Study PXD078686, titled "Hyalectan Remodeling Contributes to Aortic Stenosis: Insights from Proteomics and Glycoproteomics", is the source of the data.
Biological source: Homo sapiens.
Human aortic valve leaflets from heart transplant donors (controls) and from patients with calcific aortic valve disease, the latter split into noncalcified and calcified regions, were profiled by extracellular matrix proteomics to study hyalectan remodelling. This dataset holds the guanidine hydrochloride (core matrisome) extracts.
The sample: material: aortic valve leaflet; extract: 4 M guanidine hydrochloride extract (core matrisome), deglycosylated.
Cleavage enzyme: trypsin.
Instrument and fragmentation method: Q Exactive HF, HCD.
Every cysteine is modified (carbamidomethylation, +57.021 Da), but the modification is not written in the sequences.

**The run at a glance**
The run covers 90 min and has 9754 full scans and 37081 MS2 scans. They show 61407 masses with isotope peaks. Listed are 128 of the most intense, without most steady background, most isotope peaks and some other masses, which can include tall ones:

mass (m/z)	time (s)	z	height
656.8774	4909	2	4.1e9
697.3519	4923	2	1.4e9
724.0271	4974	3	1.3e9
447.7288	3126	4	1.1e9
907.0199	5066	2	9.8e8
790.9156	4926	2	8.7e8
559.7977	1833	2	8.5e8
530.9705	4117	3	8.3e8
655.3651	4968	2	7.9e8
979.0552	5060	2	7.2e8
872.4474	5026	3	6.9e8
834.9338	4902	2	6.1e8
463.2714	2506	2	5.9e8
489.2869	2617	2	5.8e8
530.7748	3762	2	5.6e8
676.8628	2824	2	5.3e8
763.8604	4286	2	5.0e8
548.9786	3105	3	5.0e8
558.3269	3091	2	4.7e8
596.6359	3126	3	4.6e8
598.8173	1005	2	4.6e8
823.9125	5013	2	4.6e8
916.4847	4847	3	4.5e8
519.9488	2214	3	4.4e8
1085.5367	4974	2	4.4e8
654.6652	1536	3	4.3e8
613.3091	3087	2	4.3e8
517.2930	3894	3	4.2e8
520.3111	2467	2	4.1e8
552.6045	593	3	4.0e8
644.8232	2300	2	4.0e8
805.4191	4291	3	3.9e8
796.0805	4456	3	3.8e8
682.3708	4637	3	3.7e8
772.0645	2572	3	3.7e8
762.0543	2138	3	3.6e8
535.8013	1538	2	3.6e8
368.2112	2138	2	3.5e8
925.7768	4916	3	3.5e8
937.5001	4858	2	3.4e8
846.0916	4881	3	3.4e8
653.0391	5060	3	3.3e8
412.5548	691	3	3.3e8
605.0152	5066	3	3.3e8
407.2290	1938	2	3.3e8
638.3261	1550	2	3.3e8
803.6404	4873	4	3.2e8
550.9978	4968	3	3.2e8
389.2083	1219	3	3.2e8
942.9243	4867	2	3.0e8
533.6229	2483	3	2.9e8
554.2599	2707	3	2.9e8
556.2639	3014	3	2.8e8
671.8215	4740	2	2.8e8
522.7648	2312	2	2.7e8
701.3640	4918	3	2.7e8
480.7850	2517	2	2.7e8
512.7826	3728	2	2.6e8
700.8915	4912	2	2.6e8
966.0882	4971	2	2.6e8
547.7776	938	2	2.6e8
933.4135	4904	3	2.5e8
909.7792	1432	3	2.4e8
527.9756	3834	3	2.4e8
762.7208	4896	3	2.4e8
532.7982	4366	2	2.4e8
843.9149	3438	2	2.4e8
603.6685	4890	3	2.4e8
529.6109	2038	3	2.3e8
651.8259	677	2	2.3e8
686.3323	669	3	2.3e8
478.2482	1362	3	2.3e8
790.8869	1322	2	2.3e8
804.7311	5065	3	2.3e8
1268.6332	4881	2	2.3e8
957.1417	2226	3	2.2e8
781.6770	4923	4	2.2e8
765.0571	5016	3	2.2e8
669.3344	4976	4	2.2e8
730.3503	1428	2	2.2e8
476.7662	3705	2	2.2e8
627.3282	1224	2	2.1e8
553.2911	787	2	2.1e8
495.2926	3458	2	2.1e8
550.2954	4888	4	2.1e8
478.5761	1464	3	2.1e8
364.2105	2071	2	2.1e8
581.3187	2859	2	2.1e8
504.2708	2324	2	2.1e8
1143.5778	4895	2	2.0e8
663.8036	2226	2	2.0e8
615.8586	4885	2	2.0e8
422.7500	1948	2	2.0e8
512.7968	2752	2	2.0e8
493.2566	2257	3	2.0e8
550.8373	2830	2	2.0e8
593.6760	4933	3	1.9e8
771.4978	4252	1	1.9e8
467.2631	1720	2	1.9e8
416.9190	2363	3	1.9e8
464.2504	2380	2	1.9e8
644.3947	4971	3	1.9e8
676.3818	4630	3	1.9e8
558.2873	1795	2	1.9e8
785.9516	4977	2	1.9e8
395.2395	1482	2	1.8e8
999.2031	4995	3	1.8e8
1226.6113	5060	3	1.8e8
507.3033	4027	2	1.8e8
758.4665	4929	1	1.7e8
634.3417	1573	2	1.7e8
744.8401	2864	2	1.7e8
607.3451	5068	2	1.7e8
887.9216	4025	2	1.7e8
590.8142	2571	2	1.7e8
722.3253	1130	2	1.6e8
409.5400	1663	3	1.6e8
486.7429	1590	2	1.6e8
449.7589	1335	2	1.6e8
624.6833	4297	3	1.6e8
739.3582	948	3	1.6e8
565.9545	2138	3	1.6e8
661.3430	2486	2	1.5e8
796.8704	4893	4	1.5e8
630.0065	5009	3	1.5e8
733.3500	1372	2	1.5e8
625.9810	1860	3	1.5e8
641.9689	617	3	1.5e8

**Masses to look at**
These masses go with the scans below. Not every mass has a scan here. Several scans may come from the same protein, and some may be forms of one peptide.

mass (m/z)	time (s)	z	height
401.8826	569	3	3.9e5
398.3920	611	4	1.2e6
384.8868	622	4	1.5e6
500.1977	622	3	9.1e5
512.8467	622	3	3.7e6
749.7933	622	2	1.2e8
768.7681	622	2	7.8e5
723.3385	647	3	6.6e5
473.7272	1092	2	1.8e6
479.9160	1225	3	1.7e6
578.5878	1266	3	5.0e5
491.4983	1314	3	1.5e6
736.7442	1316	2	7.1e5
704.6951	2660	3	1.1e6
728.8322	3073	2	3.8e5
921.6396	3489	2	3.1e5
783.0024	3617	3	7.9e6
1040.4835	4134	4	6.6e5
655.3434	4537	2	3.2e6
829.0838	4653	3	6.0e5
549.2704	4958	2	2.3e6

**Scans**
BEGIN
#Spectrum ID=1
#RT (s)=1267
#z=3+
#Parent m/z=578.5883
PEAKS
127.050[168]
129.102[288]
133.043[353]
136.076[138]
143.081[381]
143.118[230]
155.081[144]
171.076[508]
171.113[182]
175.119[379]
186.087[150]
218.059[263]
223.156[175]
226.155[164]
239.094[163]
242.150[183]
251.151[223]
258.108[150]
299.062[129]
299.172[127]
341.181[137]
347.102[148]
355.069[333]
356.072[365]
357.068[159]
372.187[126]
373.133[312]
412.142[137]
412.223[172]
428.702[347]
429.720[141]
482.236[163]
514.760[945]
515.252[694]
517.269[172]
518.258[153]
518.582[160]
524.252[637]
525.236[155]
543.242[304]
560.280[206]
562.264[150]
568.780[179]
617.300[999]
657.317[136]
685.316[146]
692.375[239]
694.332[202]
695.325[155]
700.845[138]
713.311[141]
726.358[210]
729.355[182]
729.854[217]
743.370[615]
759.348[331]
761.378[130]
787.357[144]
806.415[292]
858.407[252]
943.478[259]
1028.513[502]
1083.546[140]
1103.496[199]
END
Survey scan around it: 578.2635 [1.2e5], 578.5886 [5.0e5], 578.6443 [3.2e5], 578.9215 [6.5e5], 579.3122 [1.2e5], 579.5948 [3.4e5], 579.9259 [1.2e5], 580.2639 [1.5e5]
Proposed sequence: CGEGQVCHNLPGSYR [99%]
Protein: Fibulin-2 (FBLN2, P98095)
Assignments: y1 at 175.119, y4 at 482.236, y6 at 692.375, y7 at 806.415, y8 at 943.478, y9 at 1103.496, y12^2 at 694.332, y14^2 at 787.357, b2 at 218.059, b3 at 347.102, y5-NH3 at 562.264, a1 at 133.043, internal CHN at 412.142, Y immonium at 136.076

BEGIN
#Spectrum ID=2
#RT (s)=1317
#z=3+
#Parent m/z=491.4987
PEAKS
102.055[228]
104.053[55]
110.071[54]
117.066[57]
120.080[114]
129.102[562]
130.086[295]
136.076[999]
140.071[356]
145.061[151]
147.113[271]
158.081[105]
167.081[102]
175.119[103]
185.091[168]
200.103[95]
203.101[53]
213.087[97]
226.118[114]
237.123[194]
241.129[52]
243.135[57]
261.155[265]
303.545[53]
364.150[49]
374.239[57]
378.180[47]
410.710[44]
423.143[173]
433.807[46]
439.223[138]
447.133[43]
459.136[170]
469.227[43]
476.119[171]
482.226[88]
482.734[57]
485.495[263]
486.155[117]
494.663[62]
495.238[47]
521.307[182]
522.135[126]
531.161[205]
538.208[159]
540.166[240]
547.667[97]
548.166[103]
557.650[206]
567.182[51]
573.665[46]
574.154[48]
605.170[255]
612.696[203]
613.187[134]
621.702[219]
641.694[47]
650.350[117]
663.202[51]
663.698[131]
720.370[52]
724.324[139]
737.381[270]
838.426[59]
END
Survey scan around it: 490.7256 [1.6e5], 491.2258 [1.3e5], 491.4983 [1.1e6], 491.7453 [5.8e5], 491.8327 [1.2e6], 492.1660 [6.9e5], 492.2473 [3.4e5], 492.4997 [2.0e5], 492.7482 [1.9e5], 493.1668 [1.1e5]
Proposed sequence: ETYGEMADCCAK plus a calcium ion in place of two protons (+37.947 Da), site not determined [90%]
Protein: Albumin (ALB, P02768)
Assignments: y1 at 147.113, y3 at 378.180, y4 at 538.208, y7^2 at 447.133, y9^2 at 540.166, y10^2 at 621.702, y1-H2O at 129.102, y1-NH3 at 130.086, y9-H2O^2 at 531.161, y10-H2O^2 at 612.696, y10-NH3^2 at 613.187, y11-NH3^2 at 663.698, b2-H2O at 213.087, a1 at 102.055, a2 at 203.101, parent-H2O^3 at 485.495, M immonium at 104.053, Y immonium at 136.076

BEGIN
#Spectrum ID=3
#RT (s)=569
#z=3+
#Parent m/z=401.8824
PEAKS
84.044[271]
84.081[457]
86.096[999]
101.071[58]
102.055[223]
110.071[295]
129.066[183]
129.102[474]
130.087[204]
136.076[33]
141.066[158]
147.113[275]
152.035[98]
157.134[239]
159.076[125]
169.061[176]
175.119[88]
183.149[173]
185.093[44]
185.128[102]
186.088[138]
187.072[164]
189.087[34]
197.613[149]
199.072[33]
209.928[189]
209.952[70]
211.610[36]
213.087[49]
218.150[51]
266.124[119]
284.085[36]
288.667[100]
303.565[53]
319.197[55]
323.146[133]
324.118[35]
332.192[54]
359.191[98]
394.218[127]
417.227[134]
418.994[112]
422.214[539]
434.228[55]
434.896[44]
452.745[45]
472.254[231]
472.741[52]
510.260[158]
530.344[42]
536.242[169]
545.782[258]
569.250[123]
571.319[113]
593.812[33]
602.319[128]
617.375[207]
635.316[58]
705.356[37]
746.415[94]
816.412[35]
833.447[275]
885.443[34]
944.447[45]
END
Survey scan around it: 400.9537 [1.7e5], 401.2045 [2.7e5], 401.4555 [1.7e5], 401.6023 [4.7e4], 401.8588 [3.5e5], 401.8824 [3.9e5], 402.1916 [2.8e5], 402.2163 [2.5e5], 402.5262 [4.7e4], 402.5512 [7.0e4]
Proposed sequence: LAGESESNLRK [99%]
Protein: Transitional endoplasmic reticulum ATPase (VCP, P55072)
Assignments: y1 at 147.113, y4 at 530.344, y5 at 617.375, y6 at 746.415, y7 at 833.447, y7^2 at 417.227, y9^2 at 510.260, y10^2 at 545.782, b2 at 185.128, y1-H2O at 129.102, y1-NH3 at 130.087, y7-NH3 at 816.412, y8-H2O^2 at 472.741, b6-H2O at 569.250, a2 at 157.134, parent^2 at 602.319, E-H2O immonium at 84.044, K-NH3 immonium at 84.081, L/I immonium at 86.096, E immonium at 102.055

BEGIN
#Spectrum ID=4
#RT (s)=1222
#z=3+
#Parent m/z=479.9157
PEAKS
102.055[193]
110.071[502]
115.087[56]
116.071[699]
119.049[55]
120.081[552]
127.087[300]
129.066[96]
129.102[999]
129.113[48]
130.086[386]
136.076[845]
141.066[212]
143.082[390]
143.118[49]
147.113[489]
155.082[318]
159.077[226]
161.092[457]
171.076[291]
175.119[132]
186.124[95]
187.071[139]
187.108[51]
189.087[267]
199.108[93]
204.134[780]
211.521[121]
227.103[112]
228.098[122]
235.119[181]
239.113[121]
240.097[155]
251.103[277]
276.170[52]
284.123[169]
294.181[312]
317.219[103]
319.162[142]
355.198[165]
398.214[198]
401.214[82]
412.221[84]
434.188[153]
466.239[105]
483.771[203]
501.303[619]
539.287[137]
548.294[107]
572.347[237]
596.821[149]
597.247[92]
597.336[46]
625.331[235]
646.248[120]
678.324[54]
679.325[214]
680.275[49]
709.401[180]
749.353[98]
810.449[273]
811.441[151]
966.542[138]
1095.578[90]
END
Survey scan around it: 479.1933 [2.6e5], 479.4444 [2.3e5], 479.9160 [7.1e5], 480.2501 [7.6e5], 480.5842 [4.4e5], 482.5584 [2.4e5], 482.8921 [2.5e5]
Proposed sequence: STGPEGVTHAPSLGK [99%]
Protein: Fibulin-2 (FBLN2, P98095)
Assignments: y1 at 147.113, y2 at 204.134, y3 at 317.219, y5 at 501.303, y6 at 572.347, y7 at 709.401, y8 at 810.449, y10 at 966.542, y10^2 at 483.771, y11 at 1095.578, y11^2 at 548.294, y12^2 at 596.821, y12^3 at 398.214, y13^2 at 625.331, b2 at 189.087, y1-H2O at 129.102, y1-NH3 at 130.086, y2-H2O at 186.124, y2-NH3 at 187.108, y11-H2O^2 at 539.287, b2-H2O at 171.076, b3-H2O at 228.098, a2 at 161.092, internal GP-CO at 127.087, internal TG-H2O at 141.066, internal GP at 155.082, internal TG at 159.077, internal EG at 187.071, internal PE-CO at 199.108, internal PE at 227.103, internal TH at 239.113, internal GPE at 284.123, internal PSLG at 355.198, E immonium at 102.055, H immonium at 110.071

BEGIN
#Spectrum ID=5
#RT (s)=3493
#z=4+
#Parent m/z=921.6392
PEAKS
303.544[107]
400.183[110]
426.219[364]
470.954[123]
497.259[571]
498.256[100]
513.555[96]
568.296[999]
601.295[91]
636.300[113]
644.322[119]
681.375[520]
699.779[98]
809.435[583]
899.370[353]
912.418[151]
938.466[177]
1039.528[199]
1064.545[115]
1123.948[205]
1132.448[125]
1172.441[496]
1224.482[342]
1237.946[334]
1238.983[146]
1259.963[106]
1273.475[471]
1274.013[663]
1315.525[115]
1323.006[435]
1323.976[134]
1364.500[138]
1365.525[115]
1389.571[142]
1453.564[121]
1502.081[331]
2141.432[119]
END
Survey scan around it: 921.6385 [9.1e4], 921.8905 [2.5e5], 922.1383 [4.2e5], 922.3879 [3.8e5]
Proposed sequence: RVTEDS(+79.97)EEEEEEEEEREEMAVTEQLAAGGHR [85%]
Protein: Fibulin-2 (FBLN2, P98095)
Assignments: y4 at 426.219, y5 at 497.259, y6 at 568.296, y7 at 681.375, y8 at 809.435, y9 at 938.466, y10 at 1039.528, b5 at 601.295, b18^2 at 1172.441, b19^2 at 1237.946, b20^2 at 1273.475, b21^2 at 1323.006, b24^2 at 1502.081, b7-H3PO4^2 at 400.183, b11-H3PO4 at 1315.525, b20-H3PO4^2 at 1224.482, b21-H3PO4^2 at 1274.013, b22-H2O^2 at 1364.500

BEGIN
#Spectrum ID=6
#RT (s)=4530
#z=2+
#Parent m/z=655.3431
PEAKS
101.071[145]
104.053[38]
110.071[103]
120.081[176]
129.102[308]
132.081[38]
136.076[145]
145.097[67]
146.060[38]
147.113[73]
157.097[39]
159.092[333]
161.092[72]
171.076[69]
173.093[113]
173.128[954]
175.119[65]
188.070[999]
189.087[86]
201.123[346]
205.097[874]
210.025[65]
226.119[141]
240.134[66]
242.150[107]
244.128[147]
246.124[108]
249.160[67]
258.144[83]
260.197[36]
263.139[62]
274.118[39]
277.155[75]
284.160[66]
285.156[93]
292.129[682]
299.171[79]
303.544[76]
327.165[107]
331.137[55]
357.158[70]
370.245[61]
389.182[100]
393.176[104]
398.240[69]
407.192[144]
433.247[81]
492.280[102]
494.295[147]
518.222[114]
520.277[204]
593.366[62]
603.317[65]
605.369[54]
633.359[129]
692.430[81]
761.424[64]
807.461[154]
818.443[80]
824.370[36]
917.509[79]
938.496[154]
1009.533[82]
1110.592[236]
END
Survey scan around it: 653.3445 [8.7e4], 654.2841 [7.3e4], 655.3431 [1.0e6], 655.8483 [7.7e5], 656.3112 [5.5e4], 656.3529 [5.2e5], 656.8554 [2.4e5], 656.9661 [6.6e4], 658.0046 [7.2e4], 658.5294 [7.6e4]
Proposed sequence: DKYILQGVTSW [99%]
Protein: Plasminogen (PLG, P00747) (or a close relative)
Assignments: y1 at 205.097, y2 at 292.129, y3 at 393.176, b2 at 244.128, b3 at 407.192, b4 at 520.277, b5 at 633.359, b6 at 761.424, b7 at 818.443, b8 at 917.509, y2-H2O at 274.118, b2-H2O at 226.119, b3-H2O at 389.182, a4 at 492.280, a5 at 605.369, internal GVT-H2O at 240.134, internal GVT at 258.144, internal QGV at 285.156, internal LQG at 299.171, internal LQGV at 398.240, Q immonium at 101.071, Y immonium at 136.076, W immonium at 159.092

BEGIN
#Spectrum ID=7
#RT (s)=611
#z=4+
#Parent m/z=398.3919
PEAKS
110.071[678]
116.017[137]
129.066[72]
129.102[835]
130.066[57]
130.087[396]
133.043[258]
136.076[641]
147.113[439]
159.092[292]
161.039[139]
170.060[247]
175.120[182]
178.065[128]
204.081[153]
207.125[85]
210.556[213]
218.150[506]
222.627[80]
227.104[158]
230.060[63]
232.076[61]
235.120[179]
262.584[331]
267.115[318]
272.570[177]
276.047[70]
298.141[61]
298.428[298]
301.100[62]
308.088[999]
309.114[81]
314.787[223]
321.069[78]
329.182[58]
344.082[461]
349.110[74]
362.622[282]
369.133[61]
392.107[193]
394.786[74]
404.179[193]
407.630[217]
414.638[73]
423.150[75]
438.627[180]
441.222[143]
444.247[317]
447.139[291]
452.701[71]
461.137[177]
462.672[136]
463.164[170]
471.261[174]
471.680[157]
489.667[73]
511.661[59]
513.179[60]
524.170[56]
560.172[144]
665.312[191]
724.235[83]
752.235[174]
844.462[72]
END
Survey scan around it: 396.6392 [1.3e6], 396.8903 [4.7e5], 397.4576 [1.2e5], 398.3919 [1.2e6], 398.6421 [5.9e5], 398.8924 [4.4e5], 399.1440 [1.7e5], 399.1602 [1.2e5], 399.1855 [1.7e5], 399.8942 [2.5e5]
Proposed sequence: CCAAADPHECYAK, carrying a calcium ion in place of two protons (+37.947 Da) at an undetermined site [90%]
Protein: Albumin (ALB, P02768)
Assignments: y1 at 147.113, y2 at 218.150, y6^2 at 404.179, y7^2 at 452.701, b2 at 321.069, b3 at 392.107, b8^2 at 461.137, y1-H2O at 129.102, y1-NH3 at 130.087, a1 at 133.043, H immonium at 110.071, Y immonium at 136.076

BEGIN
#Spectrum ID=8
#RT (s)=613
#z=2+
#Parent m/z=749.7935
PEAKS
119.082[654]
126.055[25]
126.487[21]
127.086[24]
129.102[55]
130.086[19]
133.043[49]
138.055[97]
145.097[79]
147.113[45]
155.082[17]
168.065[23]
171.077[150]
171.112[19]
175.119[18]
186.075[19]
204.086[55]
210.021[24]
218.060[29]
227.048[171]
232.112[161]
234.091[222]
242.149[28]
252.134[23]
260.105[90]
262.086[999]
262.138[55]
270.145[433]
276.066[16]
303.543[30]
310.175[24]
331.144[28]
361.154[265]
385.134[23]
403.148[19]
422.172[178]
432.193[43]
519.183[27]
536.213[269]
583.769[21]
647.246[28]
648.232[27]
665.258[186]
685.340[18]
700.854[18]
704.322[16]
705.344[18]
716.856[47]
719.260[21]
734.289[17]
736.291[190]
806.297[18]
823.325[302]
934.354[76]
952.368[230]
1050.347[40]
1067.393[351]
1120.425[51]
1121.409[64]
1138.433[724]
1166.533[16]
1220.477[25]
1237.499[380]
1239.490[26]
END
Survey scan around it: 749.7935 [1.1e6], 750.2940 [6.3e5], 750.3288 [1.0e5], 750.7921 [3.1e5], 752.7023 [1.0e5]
Proposed sequence: TCVADESAENCDK [99%]
Protein: Albumin (ALB, P02768)
Assignments: y1 at 147.113, y2 at 262.138, y3 at 422.172, y4 at 536.213, y5 at 665.258, y6 at 736.291, y7 at 823.325, y8 at 952.368, y9 at 1067.393, y10 at 1138.433, y11 at 1237.499, b2 at 262.086, b3 at 361.154, b4 at 432.193, y1-H2O at 129.102, y1-NH3 at 130.086, y4-NH3 at 519.183, y5-H2O at 647.246, y5-NH3 at 648.232, y6-NH3 at 719.260, y7-NH3 at 806.297, y8-H2O at 934.354, y10-H2O at 1120.425, y10-NH3 at 1121.409, y11-NH3 at 1220.477, a2 at 234.091, internal VA at 171.112, internal CV-CO at 232.112, internal CV at 260.105, internal CD at 276.066, internal CVA at 331.144, internal ADES at 403.148, C(cam) immonium at 133.043

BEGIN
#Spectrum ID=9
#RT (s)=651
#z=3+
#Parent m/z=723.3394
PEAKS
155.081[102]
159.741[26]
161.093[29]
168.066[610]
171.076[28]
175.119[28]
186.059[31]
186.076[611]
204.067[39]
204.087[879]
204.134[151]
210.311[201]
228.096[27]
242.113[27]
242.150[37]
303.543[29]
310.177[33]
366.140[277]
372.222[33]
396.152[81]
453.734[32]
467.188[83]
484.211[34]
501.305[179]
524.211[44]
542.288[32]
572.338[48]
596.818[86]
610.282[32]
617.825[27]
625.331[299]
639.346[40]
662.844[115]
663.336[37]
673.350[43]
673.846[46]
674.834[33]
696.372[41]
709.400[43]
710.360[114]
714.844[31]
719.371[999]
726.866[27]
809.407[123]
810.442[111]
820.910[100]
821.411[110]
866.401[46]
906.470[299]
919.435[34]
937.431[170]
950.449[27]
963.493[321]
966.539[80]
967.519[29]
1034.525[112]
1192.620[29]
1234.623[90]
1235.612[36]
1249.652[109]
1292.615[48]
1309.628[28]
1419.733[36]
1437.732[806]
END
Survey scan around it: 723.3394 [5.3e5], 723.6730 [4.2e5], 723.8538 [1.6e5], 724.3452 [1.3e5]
Proposed sequence: STGPEGVTHAPSLGK and O-linked sugar of composition HexNAc2Hex2 (+730.264 Da), position not fixed by the fragments [90%]
Protein: Fibulin-2 (FBLN2, P98095)
Assignments: y2 at 204.134, y5 at 501.305, y6 at 572.338, y7 at 709.400, y8 at 810.442, y10 at 966.539, y12 at 1192.620, y12^2 at 596.818, y13 at 1249.652, y13^2 at 625.331, b9 at 866.401, b10 at 937.431, b13 at 1234.623, y5-H2O^2 at 242.150, b2-H2O at 171.076, b3-H2O at 228.096, b7-H2O at 610.282, b10-H2O at 919.435, a2 at 161.093, oxonium HexNAc-2H2O at 168.066, oxonium HexNAc-H2O at 186.076, oxonium HexNAc at 204.087, oxonium HexHexNAc at 366.140, Y0^2 at 719.371, Y1^2 at 820.910, Y0 at 1437.732, internal GP at 155.081, Y1^2 iso1 at 821.411

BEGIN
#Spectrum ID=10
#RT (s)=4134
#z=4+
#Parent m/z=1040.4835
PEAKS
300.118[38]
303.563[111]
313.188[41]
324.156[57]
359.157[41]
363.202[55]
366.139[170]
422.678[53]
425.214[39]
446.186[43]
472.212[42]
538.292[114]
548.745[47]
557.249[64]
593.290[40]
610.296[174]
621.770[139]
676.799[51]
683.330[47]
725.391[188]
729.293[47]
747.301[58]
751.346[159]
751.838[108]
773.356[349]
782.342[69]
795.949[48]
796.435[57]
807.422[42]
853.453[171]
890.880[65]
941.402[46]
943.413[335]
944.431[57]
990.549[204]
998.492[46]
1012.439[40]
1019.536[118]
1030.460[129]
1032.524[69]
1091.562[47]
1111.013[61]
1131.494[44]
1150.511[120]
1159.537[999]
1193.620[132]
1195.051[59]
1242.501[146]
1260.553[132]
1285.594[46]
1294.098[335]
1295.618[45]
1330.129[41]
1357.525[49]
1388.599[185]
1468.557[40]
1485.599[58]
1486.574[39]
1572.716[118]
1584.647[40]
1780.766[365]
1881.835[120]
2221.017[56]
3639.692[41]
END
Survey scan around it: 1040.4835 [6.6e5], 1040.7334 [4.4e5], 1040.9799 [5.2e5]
Proposed sequence: IPSCDSSPVSTEQLAPTAPPELTPVVQDCYHGDGQSYR [95%]
Protein: Plasminogen (PLG, P00747)
Assignments: y3 at 425.214, y5 at 610.296, y7 at 782.342, y10 at 1242.501, y11 at 1357.525, y12 at 1485.599, y13 at 1584.647, y15 at 1780.766, y15^2 at 890.880, y16 at 1881.835, y16^2 at 941.402, y19 at 2221.017, y19^2 at 1111.013, y20^2 at 1159.537, y20^3 at 773.356, y21^2 at 1195.051, y23^2 at 1294.098, b7 at 747.301, b9 at 943.413, b10 at 1030.460, b11 at 1131.494, b12 at 1260.553, b13 at 1388.599, b15 at 1572.716, y12-NH3 at 1468.557, y20-H2O^2 at 1150.511, y23-NH3^2 at 1285.594, b7-H2O at 729.293, b10-H2O at 1012.439, internal QLA at 313.188, internal PPE at 324.156, internal TEQ at 359.157, internal STEQ at 446.186, internal PTAPPE at 593.290

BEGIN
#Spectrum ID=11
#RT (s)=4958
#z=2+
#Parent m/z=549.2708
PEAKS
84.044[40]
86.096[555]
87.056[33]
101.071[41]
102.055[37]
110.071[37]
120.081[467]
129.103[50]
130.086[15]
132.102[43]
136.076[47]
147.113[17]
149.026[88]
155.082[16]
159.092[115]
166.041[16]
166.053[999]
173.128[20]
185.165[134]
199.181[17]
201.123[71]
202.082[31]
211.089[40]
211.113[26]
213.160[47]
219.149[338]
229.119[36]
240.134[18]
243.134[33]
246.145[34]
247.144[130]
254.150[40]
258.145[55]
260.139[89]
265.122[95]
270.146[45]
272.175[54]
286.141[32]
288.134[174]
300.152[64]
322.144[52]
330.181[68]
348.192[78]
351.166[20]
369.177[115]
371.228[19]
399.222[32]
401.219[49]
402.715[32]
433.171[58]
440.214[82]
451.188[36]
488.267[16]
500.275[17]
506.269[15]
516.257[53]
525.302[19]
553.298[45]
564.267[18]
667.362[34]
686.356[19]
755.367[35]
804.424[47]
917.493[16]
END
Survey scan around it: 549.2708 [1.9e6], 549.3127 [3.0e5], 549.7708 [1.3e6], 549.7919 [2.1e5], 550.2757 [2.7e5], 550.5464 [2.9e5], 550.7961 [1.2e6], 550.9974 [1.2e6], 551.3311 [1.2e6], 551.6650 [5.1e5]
Proposed sequence: FVTWIEGVM(+15.99) [99%]
Protein: Plasminogen (PLG, P00747)
Assignments: y1 at 166.053, y2 at 265.122, y3 at 322.144, y4 at 451.188, y5 at 564.267, b2 at 247.144, b3 at 348.192, y2-CH4SO at 201.123, y3-CH4SO at 258.145, y4-H2O at 433.171, y5-CH4SO at 500.275, y6-CH4SO at 686.356, b3-H2O at 330.181, b4-H2O at 516.257, a2 at 219.149, internal IE at 243.134, internal TW-CO at 260.139, internal EGV at 286.141, internal TW at 288.134, internal IEGV at 399.222, internal TWI at 401.219, E-H2O immonium at 84.044, L/I immonium at 86.096, E immonium at 102.055, F immonium at 120.081, W immonium at 159.092

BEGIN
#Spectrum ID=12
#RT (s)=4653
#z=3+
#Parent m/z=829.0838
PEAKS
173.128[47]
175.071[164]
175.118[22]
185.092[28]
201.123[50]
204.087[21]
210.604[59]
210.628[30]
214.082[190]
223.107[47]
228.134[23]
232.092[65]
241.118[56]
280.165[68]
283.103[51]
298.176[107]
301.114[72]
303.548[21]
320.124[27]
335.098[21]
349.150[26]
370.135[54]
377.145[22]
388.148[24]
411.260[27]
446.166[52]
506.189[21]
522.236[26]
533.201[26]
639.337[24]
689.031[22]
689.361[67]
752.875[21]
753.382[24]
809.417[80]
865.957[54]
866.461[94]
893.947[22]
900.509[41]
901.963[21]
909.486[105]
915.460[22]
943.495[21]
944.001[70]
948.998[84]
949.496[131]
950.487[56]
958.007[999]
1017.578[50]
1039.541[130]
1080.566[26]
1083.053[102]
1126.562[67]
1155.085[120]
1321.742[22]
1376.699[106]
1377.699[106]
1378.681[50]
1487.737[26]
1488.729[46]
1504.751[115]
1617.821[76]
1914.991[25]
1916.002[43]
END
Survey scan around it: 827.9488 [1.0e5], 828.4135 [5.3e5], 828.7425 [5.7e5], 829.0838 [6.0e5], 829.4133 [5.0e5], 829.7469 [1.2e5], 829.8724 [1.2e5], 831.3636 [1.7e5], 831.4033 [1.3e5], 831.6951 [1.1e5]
Proposed sequence: STTAFSATVLNVTCLSCLPRER as its M+2 isotope [40%]
Protein: Immunoglobulin superfamily member 10 (IGSF10, Q6WRI0), if the peptide is right
Assignments: y1 at 175.118, y12 at 1504.751, y12^2 at 752.875, y13 at 1617.821, y13^2 at 809.417, y15^2 at 909.486, b21^2 at 1155.085, y12-NH3 at 1487.737, y12^2 iso1 at 753.382, y12-NH3 iso1 at 1488.729

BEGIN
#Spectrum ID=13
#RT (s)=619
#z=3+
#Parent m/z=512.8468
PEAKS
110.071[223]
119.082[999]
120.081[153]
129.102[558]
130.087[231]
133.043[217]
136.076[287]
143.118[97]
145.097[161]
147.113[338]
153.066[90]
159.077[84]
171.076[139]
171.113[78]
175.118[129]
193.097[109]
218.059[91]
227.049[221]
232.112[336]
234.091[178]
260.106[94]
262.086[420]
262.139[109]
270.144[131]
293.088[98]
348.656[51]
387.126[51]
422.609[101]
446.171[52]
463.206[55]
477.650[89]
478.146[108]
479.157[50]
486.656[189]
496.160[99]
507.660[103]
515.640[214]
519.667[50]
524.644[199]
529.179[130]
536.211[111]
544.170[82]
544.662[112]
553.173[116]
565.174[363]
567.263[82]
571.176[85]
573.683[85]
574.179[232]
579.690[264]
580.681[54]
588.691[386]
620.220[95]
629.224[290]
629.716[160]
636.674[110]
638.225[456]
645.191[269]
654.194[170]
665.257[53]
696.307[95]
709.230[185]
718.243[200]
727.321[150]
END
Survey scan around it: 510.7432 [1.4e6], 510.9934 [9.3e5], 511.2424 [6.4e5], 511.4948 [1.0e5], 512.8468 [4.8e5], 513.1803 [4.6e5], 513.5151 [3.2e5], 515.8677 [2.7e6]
Compared with scan 8, this peptide measures about 37.95 Da heavier. Recurring here: that scan's b2, y1, y2, y4 and y5.
Proposed sequence: TCVADESAENCDK and a calcium ion in place of two protons (+37.947 Da), position not fixed by the fragments [90%]
Protein: Albumin (ALB, P02768)
Assignments: y1 at 147.113, y2 at 262.139, y4 at 536.211, y5 at 665.257, y9^2 at 553.173, y10^2 at 588.691, y11^2 at 638.225, y12^2 at 718.243, b2 at 262.086, y1-H2O at 129.102, y1-NH3 at 130.087, y9-H2O^2 at 544.170, y9-NH3^2 at 544.662, y10-H2O^2 at 579.690, y11-H2O^2 at 629.224, y11-NH3^2 at 629.716, y12-H2O^2 at 709.230, a2 at 234.091, C(cam) immonium at 133.043

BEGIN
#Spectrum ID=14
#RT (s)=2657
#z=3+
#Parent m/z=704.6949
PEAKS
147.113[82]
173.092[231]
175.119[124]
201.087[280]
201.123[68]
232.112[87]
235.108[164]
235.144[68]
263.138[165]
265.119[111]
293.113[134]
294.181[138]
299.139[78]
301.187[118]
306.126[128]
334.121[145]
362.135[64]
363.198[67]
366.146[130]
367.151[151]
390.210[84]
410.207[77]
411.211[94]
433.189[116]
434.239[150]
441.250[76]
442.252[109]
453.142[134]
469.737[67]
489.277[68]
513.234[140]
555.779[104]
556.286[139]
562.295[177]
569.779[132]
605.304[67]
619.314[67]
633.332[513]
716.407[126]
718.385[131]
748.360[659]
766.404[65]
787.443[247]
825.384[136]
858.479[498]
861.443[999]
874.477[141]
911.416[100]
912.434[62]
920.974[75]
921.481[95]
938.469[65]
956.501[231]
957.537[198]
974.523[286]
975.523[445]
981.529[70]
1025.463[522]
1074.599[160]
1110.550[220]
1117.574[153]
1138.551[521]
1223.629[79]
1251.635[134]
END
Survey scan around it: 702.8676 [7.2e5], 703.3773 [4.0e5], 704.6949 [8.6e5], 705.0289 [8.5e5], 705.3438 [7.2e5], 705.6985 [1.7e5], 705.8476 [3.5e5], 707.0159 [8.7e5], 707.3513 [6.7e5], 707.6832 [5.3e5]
Proposed sequence: AEAGARPEENLILDAQATSR [99%]
Protein: Fibulin-2 (FBLN2, P98095)
Assignments: y1 at 175.119, y3 at 363.198, y4 at 434.239, y5 at 562.295, y6 at 633.332, y7 at 748.360, y8 at 861.443, y9 at 974.523, y17^2 at 920.974, y18^2 at 956.501, b2 at 201.087, b6 at 556.286, b9 at 911.416, b10 at 1025.463, b10^2 at 513.234, b11 at 1138.551, b11^2 at 569.779, b12 at 1251.635, a2 at 173.092, a11 at 1110.550, y17^2 iso1 at 921.481
Further peaks fit a co-eluting peptide: YECVAANLVGSAR, charge 2, m/z 705.35; its peaks: b2 at 293.113, y4 at 390.210, b3 at 453.142, y5 at 489.277, y7 at 716.407, y8 at 787.443, y9 at 858.479, y11 at 1117.574

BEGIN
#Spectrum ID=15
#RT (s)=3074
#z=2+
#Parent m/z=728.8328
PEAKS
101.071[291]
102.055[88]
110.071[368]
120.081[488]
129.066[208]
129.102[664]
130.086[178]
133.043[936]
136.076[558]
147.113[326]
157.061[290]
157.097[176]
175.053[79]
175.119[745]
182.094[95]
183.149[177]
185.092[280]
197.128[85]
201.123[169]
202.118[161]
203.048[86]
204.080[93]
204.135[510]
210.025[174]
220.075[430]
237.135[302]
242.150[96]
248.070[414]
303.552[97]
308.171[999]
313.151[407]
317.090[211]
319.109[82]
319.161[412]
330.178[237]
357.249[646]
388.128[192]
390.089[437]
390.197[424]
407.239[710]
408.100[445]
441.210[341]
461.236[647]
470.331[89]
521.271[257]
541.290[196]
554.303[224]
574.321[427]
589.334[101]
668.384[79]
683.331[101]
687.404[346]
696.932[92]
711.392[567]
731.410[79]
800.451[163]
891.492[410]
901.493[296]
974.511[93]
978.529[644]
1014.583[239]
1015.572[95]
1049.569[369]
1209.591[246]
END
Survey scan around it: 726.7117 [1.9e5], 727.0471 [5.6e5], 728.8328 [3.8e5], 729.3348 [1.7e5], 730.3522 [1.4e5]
Proposed sequence: CSCASGFLLAADGK [99%]
Protein: Fibulin-2 (FBLN2, P98095)
Assignments: y1 at 147.113, y2 at 204.135, y3 at 319.161, y4 at 390.197, y5 at 461.236, y6 at 574.321, y7 at 687.404, y9 at 891.492, y10 at 978.529, y11 at 1049.569, y12 at 1209.591, b2 at 248.070, b3 at 408.100, y1-H2O at 129.102, y1-NH3 at 130.086, b3-H2O at 390.089, a1 at 133.043, a2 at 220.075, internal SCA at 319.109, F immonium at 120.081

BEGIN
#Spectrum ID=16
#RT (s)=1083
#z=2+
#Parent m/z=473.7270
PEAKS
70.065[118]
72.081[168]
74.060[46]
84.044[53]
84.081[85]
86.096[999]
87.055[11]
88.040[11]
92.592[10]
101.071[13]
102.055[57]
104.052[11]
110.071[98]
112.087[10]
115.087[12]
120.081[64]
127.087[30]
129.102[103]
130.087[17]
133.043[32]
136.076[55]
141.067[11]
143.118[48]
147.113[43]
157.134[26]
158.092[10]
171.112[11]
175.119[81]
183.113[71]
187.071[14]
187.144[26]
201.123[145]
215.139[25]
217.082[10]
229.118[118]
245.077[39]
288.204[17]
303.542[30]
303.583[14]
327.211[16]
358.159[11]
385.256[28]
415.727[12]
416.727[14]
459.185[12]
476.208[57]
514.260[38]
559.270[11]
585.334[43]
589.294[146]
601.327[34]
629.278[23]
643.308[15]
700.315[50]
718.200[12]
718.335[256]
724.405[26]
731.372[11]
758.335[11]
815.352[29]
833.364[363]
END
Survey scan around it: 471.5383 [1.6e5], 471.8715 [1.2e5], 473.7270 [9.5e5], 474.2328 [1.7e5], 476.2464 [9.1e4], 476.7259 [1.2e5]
Proposed sequence: LDELRDEG [98%]
Protein: Albumin (ALB, P02768)
Assignments: y4 at 476.208, y5 at 589.294, y6 at 718.335, y7 at 833.364, b2 at 229.118, b3 at 358.159, y2-H2O at 187.071, y4-NH3 at 459.185, y7-H2O at 815.352, a2 at 201.123, internal DE-CO at 217.082, internal DE at 245.077, internal DELR at 514.260, E-H2O immonium at 84.044, L/I immonium at 86.096, D immonium at 88.040, E immonium at 102.055, R-NH3 immonium at 112.087

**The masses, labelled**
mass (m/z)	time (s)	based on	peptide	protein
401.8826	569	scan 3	LAGESESNLRK	VCP
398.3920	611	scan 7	CCAAADPHECYAK plus a calcium ion in place of two protons (+37.947 Da), site not determined	ALB
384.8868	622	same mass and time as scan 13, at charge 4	TCVADESAENCDK with a calcium ion in place of two protons (+37.947 Da); the site is not settled	ALB
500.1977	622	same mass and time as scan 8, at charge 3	TCVADESAENCDK	ALB
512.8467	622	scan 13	TCVADESAENCDK + a calcium ion in place of two protons (+37.947 Da) (site open)	ALB
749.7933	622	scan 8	TCVADESAENCDK	ALB
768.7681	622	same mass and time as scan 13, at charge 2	TCVADESAENCDK with a calcium ion in place of two protons (+37.947 Da); the site is not settled	ALB
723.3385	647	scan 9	STGPEGVTHAPSLGK with O-linked sugar of composition HexNAc2Hex2 (+730.264 Da); the site is not settled	FBLN2
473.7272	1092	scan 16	LDELRDEG	ALB
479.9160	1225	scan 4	STGPEGVTHAPSLGK	FBLN2
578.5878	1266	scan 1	CGEGQVCHNLPGSYR	FBLN2
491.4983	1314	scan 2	ETYGEMADCCAK plus a calcium ion in place of two protons (+37.947 Da), site not determined	ALB
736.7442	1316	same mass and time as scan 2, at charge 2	ETYGEMADCCAK, carrying a calcium ion in place of two protons (+37.947 Da) at an undetermined site	ALB
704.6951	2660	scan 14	AEAGARPEENLILDAQATSR	FBLN2
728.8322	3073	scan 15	CSCASGFLLAADGK	FBLN2
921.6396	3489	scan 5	RVTEDS(+79.97)EEEEEEEEEREEMAVTEQLAAGGHR	FBLN2
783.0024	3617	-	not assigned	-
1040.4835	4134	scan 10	IPSCDSSPVSTEQLAPTAPPELTPVVQDCYHGDGQSYR	PLG
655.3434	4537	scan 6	DKYILQGVTSW	PLG (or a close relative)
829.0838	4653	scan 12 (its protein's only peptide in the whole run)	STTAFSATVLNVTCLSCLPRER as its M+2 isotope (only a guess)	IGSF10, if the peptide is right (rests on one peptide)
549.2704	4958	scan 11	FVTWIEGVM(+15.99)	PLG

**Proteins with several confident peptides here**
- Scans 1, 4, 5, 9, 14 and 15: 5 peptides of Fibulin-2 (FBLN2, P98095). These scans cover residues 272-302, 330-364, 869-883 and 926-939 of its 1184 residues.
- Scans 2, 7, 8, 13 and 16: 4 peptides of Albumin (ALB, P02768). These scans cover residues 76-88, 106-117, 206-213 and 384-396 of its 609 residues.
- Scans 6, 10 and 11: 3 peptides of Plasminogen (PLG, P00747). These scans cover residues 349-386, 770-780 and 799-807 of its 810 residues. 1 of the peptides could also come from a close relative.